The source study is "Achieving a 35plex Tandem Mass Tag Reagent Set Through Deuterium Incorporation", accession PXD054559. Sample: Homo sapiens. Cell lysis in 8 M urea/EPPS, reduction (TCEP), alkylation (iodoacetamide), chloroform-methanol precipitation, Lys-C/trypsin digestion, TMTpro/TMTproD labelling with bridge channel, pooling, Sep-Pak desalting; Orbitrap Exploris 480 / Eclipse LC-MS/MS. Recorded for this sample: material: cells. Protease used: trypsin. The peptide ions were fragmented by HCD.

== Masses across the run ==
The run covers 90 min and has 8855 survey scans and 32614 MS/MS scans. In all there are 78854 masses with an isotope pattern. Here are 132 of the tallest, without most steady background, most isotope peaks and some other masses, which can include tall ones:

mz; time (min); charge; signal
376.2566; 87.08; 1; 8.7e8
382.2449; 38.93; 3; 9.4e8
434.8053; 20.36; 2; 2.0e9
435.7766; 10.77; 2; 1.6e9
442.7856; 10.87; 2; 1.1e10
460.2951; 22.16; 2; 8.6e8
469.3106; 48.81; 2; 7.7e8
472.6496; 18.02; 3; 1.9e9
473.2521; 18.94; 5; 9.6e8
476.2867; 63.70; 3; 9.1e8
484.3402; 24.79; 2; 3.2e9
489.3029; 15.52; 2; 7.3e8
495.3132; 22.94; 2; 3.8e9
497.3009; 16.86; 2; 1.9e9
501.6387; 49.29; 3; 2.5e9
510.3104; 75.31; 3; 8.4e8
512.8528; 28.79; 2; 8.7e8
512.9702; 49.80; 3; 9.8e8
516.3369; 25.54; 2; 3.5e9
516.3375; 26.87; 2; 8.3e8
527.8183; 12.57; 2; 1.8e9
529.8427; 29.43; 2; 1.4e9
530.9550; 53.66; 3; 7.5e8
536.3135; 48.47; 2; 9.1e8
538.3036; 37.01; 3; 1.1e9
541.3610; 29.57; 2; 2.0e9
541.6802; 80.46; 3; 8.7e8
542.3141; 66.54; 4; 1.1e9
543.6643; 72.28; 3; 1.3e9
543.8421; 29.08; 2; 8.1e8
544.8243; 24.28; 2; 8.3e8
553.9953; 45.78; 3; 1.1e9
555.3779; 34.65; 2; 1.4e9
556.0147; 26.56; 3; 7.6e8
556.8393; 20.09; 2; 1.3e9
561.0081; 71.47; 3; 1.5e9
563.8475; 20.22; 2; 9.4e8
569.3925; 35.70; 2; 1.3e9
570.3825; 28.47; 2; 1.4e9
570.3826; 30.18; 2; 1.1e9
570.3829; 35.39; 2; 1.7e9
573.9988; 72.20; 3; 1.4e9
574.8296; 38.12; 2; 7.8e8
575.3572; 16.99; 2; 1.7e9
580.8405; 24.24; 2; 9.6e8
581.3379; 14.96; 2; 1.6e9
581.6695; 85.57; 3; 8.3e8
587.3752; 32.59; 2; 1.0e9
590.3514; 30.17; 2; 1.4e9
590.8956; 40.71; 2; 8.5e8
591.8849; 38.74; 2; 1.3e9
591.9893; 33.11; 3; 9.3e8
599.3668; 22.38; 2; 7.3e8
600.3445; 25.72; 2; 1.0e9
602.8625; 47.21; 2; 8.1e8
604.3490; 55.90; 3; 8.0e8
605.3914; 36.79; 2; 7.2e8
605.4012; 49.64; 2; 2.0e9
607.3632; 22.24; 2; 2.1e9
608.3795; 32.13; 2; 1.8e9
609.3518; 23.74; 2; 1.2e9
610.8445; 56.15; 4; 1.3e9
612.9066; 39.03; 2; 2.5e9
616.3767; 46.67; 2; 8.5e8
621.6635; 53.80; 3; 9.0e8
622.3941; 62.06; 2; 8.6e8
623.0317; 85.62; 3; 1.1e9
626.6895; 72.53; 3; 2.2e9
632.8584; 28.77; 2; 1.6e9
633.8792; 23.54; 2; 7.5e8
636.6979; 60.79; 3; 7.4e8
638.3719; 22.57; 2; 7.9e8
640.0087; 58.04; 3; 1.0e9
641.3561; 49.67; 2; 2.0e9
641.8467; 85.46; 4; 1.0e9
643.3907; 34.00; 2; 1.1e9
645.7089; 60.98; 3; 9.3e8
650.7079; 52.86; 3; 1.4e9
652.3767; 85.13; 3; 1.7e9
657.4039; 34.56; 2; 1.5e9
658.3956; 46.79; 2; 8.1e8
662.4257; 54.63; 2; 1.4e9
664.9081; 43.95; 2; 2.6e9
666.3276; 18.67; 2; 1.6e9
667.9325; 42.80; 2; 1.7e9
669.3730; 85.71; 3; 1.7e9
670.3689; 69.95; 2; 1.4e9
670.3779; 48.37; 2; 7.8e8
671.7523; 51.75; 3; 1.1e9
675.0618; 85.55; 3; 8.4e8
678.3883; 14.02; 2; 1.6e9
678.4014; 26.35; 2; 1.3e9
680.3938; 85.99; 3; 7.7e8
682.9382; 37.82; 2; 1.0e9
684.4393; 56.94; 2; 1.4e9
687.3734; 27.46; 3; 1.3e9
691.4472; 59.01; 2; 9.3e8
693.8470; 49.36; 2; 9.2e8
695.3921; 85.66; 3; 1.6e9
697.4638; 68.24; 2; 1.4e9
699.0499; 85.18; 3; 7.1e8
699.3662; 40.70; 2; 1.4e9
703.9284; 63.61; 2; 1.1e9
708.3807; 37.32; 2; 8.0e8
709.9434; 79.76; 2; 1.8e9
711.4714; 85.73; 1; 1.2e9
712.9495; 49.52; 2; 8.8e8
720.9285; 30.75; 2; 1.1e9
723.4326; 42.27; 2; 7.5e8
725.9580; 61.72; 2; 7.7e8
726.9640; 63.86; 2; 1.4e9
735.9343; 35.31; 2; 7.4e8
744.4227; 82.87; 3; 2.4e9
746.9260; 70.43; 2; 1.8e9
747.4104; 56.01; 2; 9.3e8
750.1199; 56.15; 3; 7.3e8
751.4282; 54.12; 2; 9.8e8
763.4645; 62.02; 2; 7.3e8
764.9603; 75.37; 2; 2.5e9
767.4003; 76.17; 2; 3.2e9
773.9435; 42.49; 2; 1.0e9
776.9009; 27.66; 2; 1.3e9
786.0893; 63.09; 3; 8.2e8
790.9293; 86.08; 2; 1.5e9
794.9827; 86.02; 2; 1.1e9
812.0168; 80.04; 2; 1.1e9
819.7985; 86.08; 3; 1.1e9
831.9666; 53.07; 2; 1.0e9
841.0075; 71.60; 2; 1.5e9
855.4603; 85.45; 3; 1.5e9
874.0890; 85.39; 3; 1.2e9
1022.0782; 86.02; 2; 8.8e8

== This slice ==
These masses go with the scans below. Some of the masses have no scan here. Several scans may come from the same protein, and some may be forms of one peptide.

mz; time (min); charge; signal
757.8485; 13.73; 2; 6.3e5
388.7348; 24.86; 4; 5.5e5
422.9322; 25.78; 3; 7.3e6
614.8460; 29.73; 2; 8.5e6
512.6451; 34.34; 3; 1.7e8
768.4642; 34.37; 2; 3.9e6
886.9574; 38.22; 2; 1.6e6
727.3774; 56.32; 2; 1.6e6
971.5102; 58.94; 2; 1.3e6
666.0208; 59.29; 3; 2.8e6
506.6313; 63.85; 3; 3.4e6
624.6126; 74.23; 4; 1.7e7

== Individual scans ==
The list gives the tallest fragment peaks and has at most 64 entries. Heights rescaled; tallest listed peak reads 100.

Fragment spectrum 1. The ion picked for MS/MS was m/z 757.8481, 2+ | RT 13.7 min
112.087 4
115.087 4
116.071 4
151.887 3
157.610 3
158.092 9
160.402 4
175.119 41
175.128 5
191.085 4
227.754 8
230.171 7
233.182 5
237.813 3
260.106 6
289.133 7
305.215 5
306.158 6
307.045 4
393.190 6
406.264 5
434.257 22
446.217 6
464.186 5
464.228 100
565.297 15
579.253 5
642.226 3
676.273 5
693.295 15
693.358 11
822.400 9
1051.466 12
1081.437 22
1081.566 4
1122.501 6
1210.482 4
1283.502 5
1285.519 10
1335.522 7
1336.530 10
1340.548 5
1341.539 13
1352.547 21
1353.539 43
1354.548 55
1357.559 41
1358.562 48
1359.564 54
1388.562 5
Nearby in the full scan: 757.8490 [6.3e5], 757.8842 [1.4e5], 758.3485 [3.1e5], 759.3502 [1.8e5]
Plausible peptides:
* [+304.2071]-EMQENDASMR (prob. 99%)
What each peak is:
112.087 4 immonium R-NH3
115.087 4 none
116.071 4 none
151.887 3 none
157.610 3 none
158.092 9 y1-NH3
160.402 4 none
175.119 41 y1
175.128 5 none
191.085 4 none
227.754 8 none
230.171 7 none
233.182 5 none
237.813 3 none
260.106 6 internal-MQ
289.133 7 y2-NH3
305.215 5 cleaved tag
306.158 6 y2
307.045 4 none
393.190 6 y3
406.264 5 a1
434.257 22 b1
446.217 6 y4-H2O
464.186 5 none
464.228 100 y4
565.297 15 b2
579.253 5 y5
642.226 3 none
676.273 5 y6-NH3
693.295 15 y6
693.358 11 b3
822.400 9 b4
1051.466 12 b6
1081.437 22 y9
1081.566 4 none
1122.501 6 b7
1210.482 4 none
1283.502 5 none
1285.519 10 none
1335.522 7 none
1336.530 10 none
1340.548 5 none
1341.539 13 none
1352.547 21 none
1353.539 43 none
1354.548 55 none
1357.559 41 none
1358.562 48 none
1359.564 54 none
1388.562 5 none

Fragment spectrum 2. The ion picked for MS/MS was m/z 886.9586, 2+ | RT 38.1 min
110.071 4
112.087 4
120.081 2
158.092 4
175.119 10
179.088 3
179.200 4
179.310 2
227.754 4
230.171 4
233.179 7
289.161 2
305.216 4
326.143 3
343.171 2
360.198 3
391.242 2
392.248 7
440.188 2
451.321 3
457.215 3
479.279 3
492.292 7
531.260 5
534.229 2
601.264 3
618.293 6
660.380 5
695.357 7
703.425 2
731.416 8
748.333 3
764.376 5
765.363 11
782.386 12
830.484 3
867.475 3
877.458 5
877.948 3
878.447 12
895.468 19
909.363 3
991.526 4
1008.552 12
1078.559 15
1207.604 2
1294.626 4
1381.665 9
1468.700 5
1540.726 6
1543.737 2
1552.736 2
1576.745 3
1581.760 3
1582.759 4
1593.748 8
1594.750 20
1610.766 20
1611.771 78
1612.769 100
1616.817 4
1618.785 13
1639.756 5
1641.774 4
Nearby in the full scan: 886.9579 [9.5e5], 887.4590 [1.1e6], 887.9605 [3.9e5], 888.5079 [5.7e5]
Plausible peptides:
* [+304.2071]-SSSESLIFSGNQGR (prob. 99%)
What each peak is:
110.071 4 none
112.087 4 immonium R-NH3
120.081 2 immonium F
158.092 4 y1-NH3
175.119 10 y1
179.088 3 none
179.200 4 none
179.310 2 none
227.754 4 none
230.171 4 none
233.179 7 none
289.161 2 none
305.216 4 cleaved tag
326.143 3 none
343.171 2 y3-NH3
360.198 3 y3
391.242 2 none
392.248 7 b1
440.188 2 none
451.321 3 none
457.215 3 y4-NH3
479.279 3 b2
492.292 7 none
531.260 5 y5
534.229 2 none
601.264 3 y6-NH3
618.293 6 y6
660.380 5 none
695.357 7 b4
703.425 2 none
731.416 8 none
748.333 3 y7-NH3
764.376 5 b5-H2O
765.363 11 y7
782.386 12 b5
830.484 3 none
867.475 3 a6
877.458 5 b6-H2O
877.948 3 parent-H2O++
878.447 12 y8
895.468 19 b6
909.363 3 none
991.526 4 y9
1008.552 12 b7
1078.559 15 y10
1207.604 2 y11
1294.626 4 y12
1381.665 9 y13
1468.700 5 none
1540.726 6 none
1543.737 2 none
1552.736 2 none
1576.745 3 none
1581.760 3 b13-NH3
1582.759 4 b13-NH3 isotope
1593.748 8 none
1594.750 20 none
1610.766 20 none
1611.771 78 none
1612.769 100 none
1616.817 4 none
1618.785 13 none
1639.756 5 none
1641.774 4 none

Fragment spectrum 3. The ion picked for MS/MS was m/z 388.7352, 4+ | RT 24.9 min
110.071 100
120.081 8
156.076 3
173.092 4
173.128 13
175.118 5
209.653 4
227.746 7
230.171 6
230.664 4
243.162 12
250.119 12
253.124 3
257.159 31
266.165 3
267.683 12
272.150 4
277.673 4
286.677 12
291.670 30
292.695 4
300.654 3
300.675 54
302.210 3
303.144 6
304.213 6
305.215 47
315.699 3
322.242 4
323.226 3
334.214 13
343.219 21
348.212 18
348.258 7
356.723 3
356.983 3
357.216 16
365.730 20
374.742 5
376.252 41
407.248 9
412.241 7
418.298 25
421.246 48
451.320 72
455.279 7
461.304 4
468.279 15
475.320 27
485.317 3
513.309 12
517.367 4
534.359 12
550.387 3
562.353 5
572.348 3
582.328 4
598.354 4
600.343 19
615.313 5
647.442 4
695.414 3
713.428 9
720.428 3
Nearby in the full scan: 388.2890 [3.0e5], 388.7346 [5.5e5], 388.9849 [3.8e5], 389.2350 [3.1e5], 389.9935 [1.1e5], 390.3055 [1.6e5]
Plausible peptides:
* [+304.2071]-AHSIQIM[+15.9949]K[+304.2071] (prob. 99%)
What each peak is:
110.071 100 immonium H
120.081 8 none
156.076 3 none
173.092 4 none
173.128 13 none
175.118 5 none
209.653 4 none
227.746 7 none
230.171 6 none
230.664 4 none
243.162 12 none
250.119 12 none
253.124 3 none
257.159 31 b2++
266.165 3 none
267.683 12 none
272.150 4 none
277.673 4 none
286.677 12 none
291.670 30 b3-H2O++
292.695 4 none
300.654 3 none
300.675 54 b3++
302.210 3 none
303.144 6 none
304.213 6 none
305.215 47 cleaved tag
315.699 3 none
322.242 4 none
323.226 3 none
334.214 13 none
343.219 21 none
348.212 18 b4-H2O++
348.258 7 a1
356.723 3 none
356.983 3 none
357.216 16 b4++
365.730 20 none
374.742 5 none
376.252 41 b1
407.248 9 none
412.241 7 b5-H2O++
418.298 25 none
421.246 48 b5++
451.320 72 y1
455.279 7 none
461.304 4 none
468.279 15 y5-NH3++
475.320 27 none
485.317 3 a2
513.309 12 b2
517.367 4 none
534.359 12 y2-CH4SO
550.387 3 none
562.353 5 none
572.348 3 a3
582.328 4 b3-H2O
598.354 4 y2
600.343 19 b3
615.313 5 none
647.442 4 y3-CH4SO
695.414 3 b4-H2O
713.428 9 b4
720.428 3 none

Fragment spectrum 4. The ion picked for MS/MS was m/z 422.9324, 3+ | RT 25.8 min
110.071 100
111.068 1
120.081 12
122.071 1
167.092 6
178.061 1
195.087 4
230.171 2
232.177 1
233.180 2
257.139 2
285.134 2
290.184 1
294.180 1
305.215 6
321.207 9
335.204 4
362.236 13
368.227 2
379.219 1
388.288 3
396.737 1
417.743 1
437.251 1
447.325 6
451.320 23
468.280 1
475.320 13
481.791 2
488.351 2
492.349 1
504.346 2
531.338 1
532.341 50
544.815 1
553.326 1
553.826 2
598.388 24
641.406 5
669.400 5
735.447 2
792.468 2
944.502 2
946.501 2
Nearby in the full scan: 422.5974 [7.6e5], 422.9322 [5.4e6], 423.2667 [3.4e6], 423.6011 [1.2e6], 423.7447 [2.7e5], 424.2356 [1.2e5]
Plausible peptides: unassigned

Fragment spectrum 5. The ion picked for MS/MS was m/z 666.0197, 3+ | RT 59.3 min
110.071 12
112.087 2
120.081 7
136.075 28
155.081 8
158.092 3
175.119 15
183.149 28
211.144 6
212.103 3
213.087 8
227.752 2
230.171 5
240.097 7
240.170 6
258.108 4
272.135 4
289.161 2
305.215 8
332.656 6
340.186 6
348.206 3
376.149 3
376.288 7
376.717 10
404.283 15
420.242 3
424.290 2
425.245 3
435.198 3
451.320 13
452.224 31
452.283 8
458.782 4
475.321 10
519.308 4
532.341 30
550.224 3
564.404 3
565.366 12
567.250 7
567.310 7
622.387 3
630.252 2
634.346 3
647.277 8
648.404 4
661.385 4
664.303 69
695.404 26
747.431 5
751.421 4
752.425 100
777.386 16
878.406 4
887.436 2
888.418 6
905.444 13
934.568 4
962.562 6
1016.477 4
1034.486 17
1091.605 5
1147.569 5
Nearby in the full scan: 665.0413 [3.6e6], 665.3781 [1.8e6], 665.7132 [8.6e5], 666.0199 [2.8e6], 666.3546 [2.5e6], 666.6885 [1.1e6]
Plausible peptides:
* [+304.2071]-VAGYGPIEQLPDYNR (prob. 99%)
What each peak is:
110.071 12 none
112.087 2 immonium R-NH3
120.081 7 none
136.075 28 immonium Y
155.081 8 internal-GP
158.092 3 y1-NH3
175.119 15 y1
183.149 28 internal-PI-CO
211.144 6 internal-PI
212.103 3 none
213.087 8 internal-PD
227.752 2 none
230.171 5 none
240.097 7 internal-EQ-H2O
240.170 6 none
258.108 4 internal-EQ
272.135 4 y2-NH3
289.161 2 y2
305.215 8 cleaved tag
332.656 6 y5++
340.186 6 internal-PIE
348.206 3 none
376.149 3 internal-PDY
376.288 7 a1
376.717 10 none
404.283 15 b1
420.242 3 none
424.290 2 none
425.245 3 none
435.198 3 y3-NH3
451.320 13 none
452.224 31 y3
452.283 8 none
458.782 4 none
475.321 10 b2
519.308 4 none
532.341 30 b3
550.224 3 y4-NH3
564.404 3 none
565.366 12 none
567.250 7 y4
567.310 7 none
622.387 3 none
630.252 2 none
634.346 3 none
647.277 8 y5-NH3
648.404 4 none
661.385 4 none
664.303 69 y5
695.404 26 b4
747.431 5 none
751.421 4 none
752.425 100 b5
777.386 16 y6
878.406 4 none
887.436 2 y7-H2O
888.418 6 y7-NH3
905.444 13 y7
934.568 4 a7
962.562 6 b7
1016.477 4 y8-H2O
1034.486 17 y8
1091.605 5 b8
1147.569 5 y9

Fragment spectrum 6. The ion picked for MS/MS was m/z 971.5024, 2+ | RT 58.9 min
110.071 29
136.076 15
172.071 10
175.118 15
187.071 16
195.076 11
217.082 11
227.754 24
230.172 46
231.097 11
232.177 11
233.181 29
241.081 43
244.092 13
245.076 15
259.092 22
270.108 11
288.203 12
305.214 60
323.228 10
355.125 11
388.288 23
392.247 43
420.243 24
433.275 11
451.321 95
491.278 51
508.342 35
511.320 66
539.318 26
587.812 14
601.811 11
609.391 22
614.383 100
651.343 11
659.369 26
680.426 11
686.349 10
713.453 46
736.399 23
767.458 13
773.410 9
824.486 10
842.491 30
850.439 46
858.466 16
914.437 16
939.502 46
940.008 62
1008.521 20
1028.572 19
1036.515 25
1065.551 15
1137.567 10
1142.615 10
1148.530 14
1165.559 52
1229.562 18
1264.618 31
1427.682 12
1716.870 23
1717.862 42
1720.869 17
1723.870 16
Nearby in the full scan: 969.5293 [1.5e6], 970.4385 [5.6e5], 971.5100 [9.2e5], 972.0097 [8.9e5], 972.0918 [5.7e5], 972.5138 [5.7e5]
Plausible peptides:
* [+304.2071]-SFM[+15.9949]NNWEVYK[+304.2071] (prob. 99%)
What each peak is:
110.071 29 none
136.076 15 immonium Y
172.071 10 none
175.118 15 none
187.071 16 none
195.076 11 none
217.082 11 none
227.754 24 none
230.172 46 none
231.097 11 none
232.177 11 none
233.181 29 none
241.081 43 none
244.092 13 none
245.076 15 none
259.092 22 none
270.108 11 none
288.203 12 none
305.214 60 cleaved tag
323.228 10 none
355.125 11 none
388.288 23 none
392.247 43 b1
420.243 24 none
433.275 11 none
451.321 95 y1
491.278 51 none
508.342 35 none
511.320 66 a2
539.318 26 b2
587.812 14 none
601.811 11 none
609.391 22 none
614.383 100 y2
651.343 11 none
659.369 26 none
680.426 11 none
686.349 10 b3
713.453 46 y3
736.399 23 b4-CH4SO
767.458 13 none
773.410 9 none
824.486 10 y4-H2O
842.491 30 y4
850.439 46 b5-CH4SO
858.466 16 none
914.437 16 b5
939.502 46 parent-CH4SO++
940.008 62 parent-CH4SO++ isotope
1008.521 20 none
1028.572 19 y5
1036.515 25 b6-CH4SO
1065.551 15 none
1137.567 10 none
1142.615 10 y6
1148.530 14 none
1165.559 52 b7-CH4SO
1229.562 18 b7
1264.618 31 none
1427.682 12 none
1716.870 23 none
1717.862 42 none
1720.869 17 none
1723.870 16 none

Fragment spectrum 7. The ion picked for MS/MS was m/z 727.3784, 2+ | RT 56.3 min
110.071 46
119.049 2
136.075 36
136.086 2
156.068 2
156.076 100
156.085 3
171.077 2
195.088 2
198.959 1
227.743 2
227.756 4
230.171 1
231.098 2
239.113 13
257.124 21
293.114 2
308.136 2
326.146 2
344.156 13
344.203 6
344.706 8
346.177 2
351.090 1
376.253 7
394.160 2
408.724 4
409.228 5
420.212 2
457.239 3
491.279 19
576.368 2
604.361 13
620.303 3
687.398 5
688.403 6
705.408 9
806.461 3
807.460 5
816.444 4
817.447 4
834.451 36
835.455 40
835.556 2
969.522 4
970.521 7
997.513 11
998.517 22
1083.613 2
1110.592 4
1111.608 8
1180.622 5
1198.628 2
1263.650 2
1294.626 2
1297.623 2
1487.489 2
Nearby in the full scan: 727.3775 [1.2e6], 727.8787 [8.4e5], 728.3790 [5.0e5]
Plausible peptides:
* [+304.2071]-ADLTEYLSTH (prob. 99%)
What each peak is:
110.071 46 immonium H
119.049 2 none
136.075 36 immonium Y
136.086 2 none
156.068 2 none
156.076 100 y1
156.085 3 none
171.077 2 none
195.088 2 none
198.959 1 none
227.743 2 none
227.756 4 none
230.171 1 none
231.098 2 internal-TE
239.113 13 y2-H2O
257.124 21 y2
293.114 2 internal-EY
308.136 2 none
326.146 2 y3-H2O
344.156 13 y3
344.203 6 none
344.706 8 none
346.177 2 none
351.090 1 none
376.253 7 b1
394.160 2 internal-TEY
408.724 4 none
409.228 5 none
420.212 2 none
457.239 3 y4
491.279 19 b2
576.368 2 a3
604.361 13 b3
620.303 3 y5
687.398 5 b4-H2O
688.403 6 none
705.408 9 b4
806.461 3 a5
807.460 5 none
816.444 4 b5-H2O
817.447 4 b5-H2O isotope
834.451 36 b5
835.455 40 none
835.556 2 none
969.522 4 a6
970.521 7 none
997.513 11 b6
998.517 22 none
1083.613 2 none
1110.592 4 b7
1111.608 8 none
1180.622 5 none
1198.628 2 none
1263.650 2 none
1294.626 2 none
1297.623 2 none
1487.489 2 none

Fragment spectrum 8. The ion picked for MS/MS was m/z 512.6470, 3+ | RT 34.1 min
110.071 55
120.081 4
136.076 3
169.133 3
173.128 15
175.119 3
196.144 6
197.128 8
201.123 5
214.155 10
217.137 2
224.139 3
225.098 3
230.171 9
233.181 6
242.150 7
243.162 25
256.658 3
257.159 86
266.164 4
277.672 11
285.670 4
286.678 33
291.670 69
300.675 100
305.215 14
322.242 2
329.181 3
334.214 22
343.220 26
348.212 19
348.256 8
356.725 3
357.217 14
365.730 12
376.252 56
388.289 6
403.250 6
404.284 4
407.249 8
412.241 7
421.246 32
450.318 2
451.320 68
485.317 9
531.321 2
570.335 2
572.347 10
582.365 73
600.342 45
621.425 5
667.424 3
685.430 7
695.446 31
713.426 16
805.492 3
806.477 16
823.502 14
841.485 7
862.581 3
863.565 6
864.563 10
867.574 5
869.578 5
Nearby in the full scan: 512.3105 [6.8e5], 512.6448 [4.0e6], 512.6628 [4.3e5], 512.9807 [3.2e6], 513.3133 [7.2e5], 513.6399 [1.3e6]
Compared with scan 3, this peptide measures about 15.99 Da lighter. Recurring here: that scan's b1, b2++, b3, b3++, b4, b4++, b5++ and y1. Shifted by that mass: that scan's y2 to 582.365.
Plausible peptides:
* [+304.2071]-AHSIQIMK[+304.2071] (prob. 99%)
What each peak is:
110.071 55 immonium H
120.081 4 none
136.076 3 none
169.133 3 none
173.128 15 internal-SI-CO
175.119 3 none
196.144 6 none
197.128 8 none
201.123 5 internal-SI
214.155 10 internal-IQ-CO
217.137 2 none
224.139 3 none
225.098 3 internal-HS
230.171 9 none
233.181 6 none
242.150 7 internal-IQ
243.162 25 none
256.658 3 none
257.159 86 b2++
266.164 4 none
277.672 11 none
285.670 4 none
286.678 33 none
291.670 69 b3-H2O++
300.675 100 b3++
305.215 14 cleaved tag
322.242 2 none
329.181 3 internal-SIQ
334.214 22 none
343.220 26 none
348.212 19 b4-H2O++
348.256 8 a1
356.725 3 none
357.217 14 b4++
365.730 12 none
376.252 56 b1
388.289 6 none
403.250 6 none
404.284 4 none
407.249 8 none
412.241 7 b5-H2O++
421.246 32 b5++
450.318 2 none
451.320 68 y1
485.317 9 a2
531.321 2 none
570.335 2 none
572.347 10 a3
582.365 73 y2
600.342 45 b3
621.425 5 none
667.424 3 none
685.430 7 a4
695.446 31 y3
713.426 16 b4
805.492 3 y4-H2O
806.477 16 y4-NH3
823.502 14 y4
841.485 7 b5
862.581 3 none
863.565 6 none
864.563 10 none
867.574 5 none
869.578 5 none

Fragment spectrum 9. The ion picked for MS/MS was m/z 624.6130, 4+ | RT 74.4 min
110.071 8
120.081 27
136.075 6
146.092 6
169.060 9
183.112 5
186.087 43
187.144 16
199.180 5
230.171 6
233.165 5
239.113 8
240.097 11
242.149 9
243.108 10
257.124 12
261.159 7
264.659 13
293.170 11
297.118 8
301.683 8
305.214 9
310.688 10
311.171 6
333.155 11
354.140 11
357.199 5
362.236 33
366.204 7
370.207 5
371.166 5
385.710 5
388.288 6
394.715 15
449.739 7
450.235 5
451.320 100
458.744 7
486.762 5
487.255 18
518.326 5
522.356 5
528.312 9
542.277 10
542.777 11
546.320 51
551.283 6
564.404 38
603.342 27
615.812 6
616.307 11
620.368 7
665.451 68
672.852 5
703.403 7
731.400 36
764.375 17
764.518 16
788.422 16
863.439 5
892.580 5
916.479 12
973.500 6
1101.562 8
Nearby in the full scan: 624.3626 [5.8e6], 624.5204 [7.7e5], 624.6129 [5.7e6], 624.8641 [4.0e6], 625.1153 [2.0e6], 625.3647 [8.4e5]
Plausible peptides:
* [+304.2071]-GPSGQGQGQFLIQQVTLK[+304.2071] at M+1 (prob. 99%)
What each peak is:
110.071 8 none
120.081 27 immonium F
136.075 6 none
146.092 6 none
169.060 9 none
183.112 5 none
186.087 43 internal-GQ
187.144 16 none
199.180 5 none
230.171 6 none
233.165 5 internal-FL-CO
239.113 8 none
240.097 11 none
242.149 9 internal-IQ
243.108 10 internal-GQG
257.124 12 internal-QQ
261.159 7 internal-FL
264.659 13 none
293.170 11 none
297.118 8 none
301.683 8 none
305.214 9 cleaved tag
310.688 10 none
311.171 6 none
333.155 11 internal-GQF
354.140 11 none
357.199 5 none
362.236 33 b1
366.204 7 none
370.207 5 internal-IQQ
371.166 5 internal-GQGQ
385.710 5 none
388.288 6 none
394.715 15 none
449.739 7 none
450.235 5 none
451.320 100 y1
458.744 7 none
486.762 5 none
487.255 18 none
518.326 5 a3
522.356 5 none
528.312 9 b3-H2O
542.277 10 none
542.777 11 none
546.320 51 b3
551.283 6 none
564.404 38 y2
603.342 27 b4
615.812 6 none
616.307 11 none
620.368 7 none
665.451 68 y3
672.852 5 none
703.403 7 a5
731.400 36 b5
764.375 17 none
764.518 16 y4
788.422 16 b6
863.439 5 none
892.580 5 y5
916.479 12 b7
973.500 6 b8
1101.562 8 b9

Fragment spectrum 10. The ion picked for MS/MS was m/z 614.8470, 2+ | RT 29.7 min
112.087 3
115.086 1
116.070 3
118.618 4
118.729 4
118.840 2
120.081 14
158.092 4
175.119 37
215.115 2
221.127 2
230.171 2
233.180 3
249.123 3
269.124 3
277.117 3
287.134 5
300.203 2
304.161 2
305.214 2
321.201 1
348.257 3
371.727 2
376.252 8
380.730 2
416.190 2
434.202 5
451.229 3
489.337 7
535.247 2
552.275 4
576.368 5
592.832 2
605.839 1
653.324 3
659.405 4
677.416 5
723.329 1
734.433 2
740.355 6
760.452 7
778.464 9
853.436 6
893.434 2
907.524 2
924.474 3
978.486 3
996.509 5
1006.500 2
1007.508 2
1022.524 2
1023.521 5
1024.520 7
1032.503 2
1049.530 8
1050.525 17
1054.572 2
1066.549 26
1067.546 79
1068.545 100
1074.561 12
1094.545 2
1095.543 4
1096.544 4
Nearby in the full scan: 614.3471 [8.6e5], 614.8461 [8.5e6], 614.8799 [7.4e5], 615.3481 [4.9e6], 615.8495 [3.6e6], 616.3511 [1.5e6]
Plausible peptides:
* [+304.2071]-AISTTFER (prob. 99%)
What each peak is:
112.087 3 immonium R-NH3
115.086 1 none
116.070 3 none
118.618 4 none
118.729 4 none
118.840 2 none
120.081 14 immonium F
158.092 4 y1-NH3
175.119 37 y1
215.115 2 none
221.127 2 none
230.171 2 none
233.180 3 none
249.123 3 none
269.124 3 none
277.117 3 none
287.134 5 y2-NH3
300.203 2 none
304.161 2 y2
305.214 2 cleaved tag
321.201 1 none
348.257 3 a1
371.727 2 none
376.252 8 b1
380.730 2 none
416.190 2 none
434.202 5 y3-NH3
451.229 3 y3
489.337 7 b2
535.247 2 y4-NH3
552.275 4 y4
576.368 5 b3
592.832 2 none
605.839 1 parent-H2O++
653.324 3 y5
659.405 4 b4-H2O
677.416 5 b4
723.329 1 y6-NH3
734.433 2 none
740.355 6 y6
760.452 7 b5-H2O
778.464 9 b5
853.436 6 y7
893.434 2 none
907.524 2 b6-H2O
924.474 3 none
978.486 3 none
996.509 5 none
1006.500 2 none
1007.508 2 none
1022.524 2 none
1023.521 5 none
1024.520 7 none
1032.503 2 none
1049.530 8 none
1050.525 17 none
1054.572 2 b7
1066.549 26 none
1067.546 79 none
1068.545 100 none
1074.561 12 none
1094.545 2 none
1095.543 4 none
1096.544 4 none

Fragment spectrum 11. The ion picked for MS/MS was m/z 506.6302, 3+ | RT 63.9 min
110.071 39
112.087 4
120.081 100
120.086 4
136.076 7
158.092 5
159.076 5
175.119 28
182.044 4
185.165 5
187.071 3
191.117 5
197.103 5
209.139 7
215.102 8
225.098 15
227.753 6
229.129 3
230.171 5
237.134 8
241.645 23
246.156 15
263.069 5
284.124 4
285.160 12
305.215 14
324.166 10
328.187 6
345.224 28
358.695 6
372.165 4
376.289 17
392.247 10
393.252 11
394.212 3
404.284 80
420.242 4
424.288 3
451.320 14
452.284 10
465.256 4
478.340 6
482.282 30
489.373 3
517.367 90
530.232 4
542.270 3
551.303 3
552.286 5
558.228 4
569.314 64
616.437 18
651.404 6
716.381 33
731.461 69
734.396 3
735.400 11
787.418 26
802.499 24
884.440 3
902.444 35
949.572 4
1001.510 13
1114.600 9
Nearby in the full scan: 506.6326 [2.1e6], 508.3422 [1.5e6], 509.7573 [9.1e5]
Plausible peptides:
* [+304.2071]-VLVDAFSHVAR (prob. 99%)
What each peak is:
110.071 39 immonium H
112.087 4 immonium R-NH3
120.081 100 immonium F
120.086 4 none
136.076 7 none
158.092 5 y1-NH3
159.076 5 internal-DA-CO
175.119 28 y1
182.044 4 none
185.165 5 none
187.071 3 internal-DA
191.117 5 none
197.103 5 internal-SH-CO
209.139 7 internal-HV-CO
215.102 8 internal-VD
225.098 15 internal-SH
227.753 6 none
229.129 3 y2-NH3
230.171 5 none
237.134 8 internal-HV
241.645 23 y4++
246.156 15 y2
263.069 5 none
284.124 4 none
285.160 12 y5++
305.215 14 cleaved tag
324.166 10 internal-SHV
328.187 6 internal-LVD
345.224 28 y3
358.695 6 y6++
372.165 4 internal-FSH
376.289 17 a1
392.247 10 none
393.252 11 none
394.212 3 y7++
404.284 80 b1
420.242 4 none
424.288 3 none
451.320 14 none
452.284 10 none
465.256 4 y4-NH3
478.340 6 none
482.282 30 y4
489.373 3 a2
517.367 90 b2
530.232 4 none
542.270 3 none
551.303 3 y5-H2O
552.286 5 y5-NH3
558.228 4 none
569.314 64 y5
616.437 18 b3
651.404 6 none
716.381 33 y6
731.461 69 b4
734.396 3 none
735.400 11 none
787.418 26 y7
802.499 24 b5
884.440 3 y8-H2O
902.444 35 y8
949.572 4 b6
1001.510 13 y9
1114.600 9 y10

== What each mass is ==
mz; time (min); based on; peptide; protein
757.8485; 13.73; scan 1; [+304.2071]-EMQENDASMR; UQCRC1
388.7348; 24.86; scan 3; [+304.2071]-AHSIQIM[+15.9949]K[+304.2071]; RPL18A
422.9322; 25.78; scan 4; not assigned; -
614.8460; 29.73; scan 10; [+304.2071]-AISTTFER; TNS4
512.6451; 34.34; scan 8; [+304.2071]-AHSIQIMK[+304.2071]; RPL18A
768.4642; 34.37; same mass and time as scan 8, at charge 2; [+304.2071]-AHSIQIMK[+304.2071]; RPL18A
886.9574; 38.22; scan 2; [+304.2071]-SSSESLIFSGNQGR; TNS4
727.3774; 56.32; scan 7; [+304.2071]-ADLTEYLSTH; UQCRC1
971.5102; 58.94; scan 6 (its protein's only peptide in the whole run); [+304.2071]-SFM[+15.9949]NNWEVYK[+304.2071]; PFKM (rests on one peptide)
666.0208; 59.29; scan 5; [+304.2071]-VAGYGPIEQLPDYNR; UQCRC1
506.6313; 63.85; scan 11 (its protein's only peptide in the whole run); [+304.2071]-VLVDAFSHVAR; RPRD1B (rests on one peptide)
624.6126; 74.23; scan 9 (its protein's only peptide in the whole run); [+304.2071]-GPSGQGQGQFLIQQVTLK[+304.2071] at M+1; MOGS (rests on one peptide)

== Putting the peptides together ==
- Scans 1, 5 and 7: 3 peptides of Cytochrome b-c1 complex subunit 1, mitochondrial (UQCRC1, P31930). These scans cover residues 171-180, 214-223 and 456-470 of its 480 residues.
- Scans 2 and 10: 2 peptides of Tensin-4 (TNS4, Q8IZW8). These scans cover residues 196-209 and 604-611 of its 715 residues.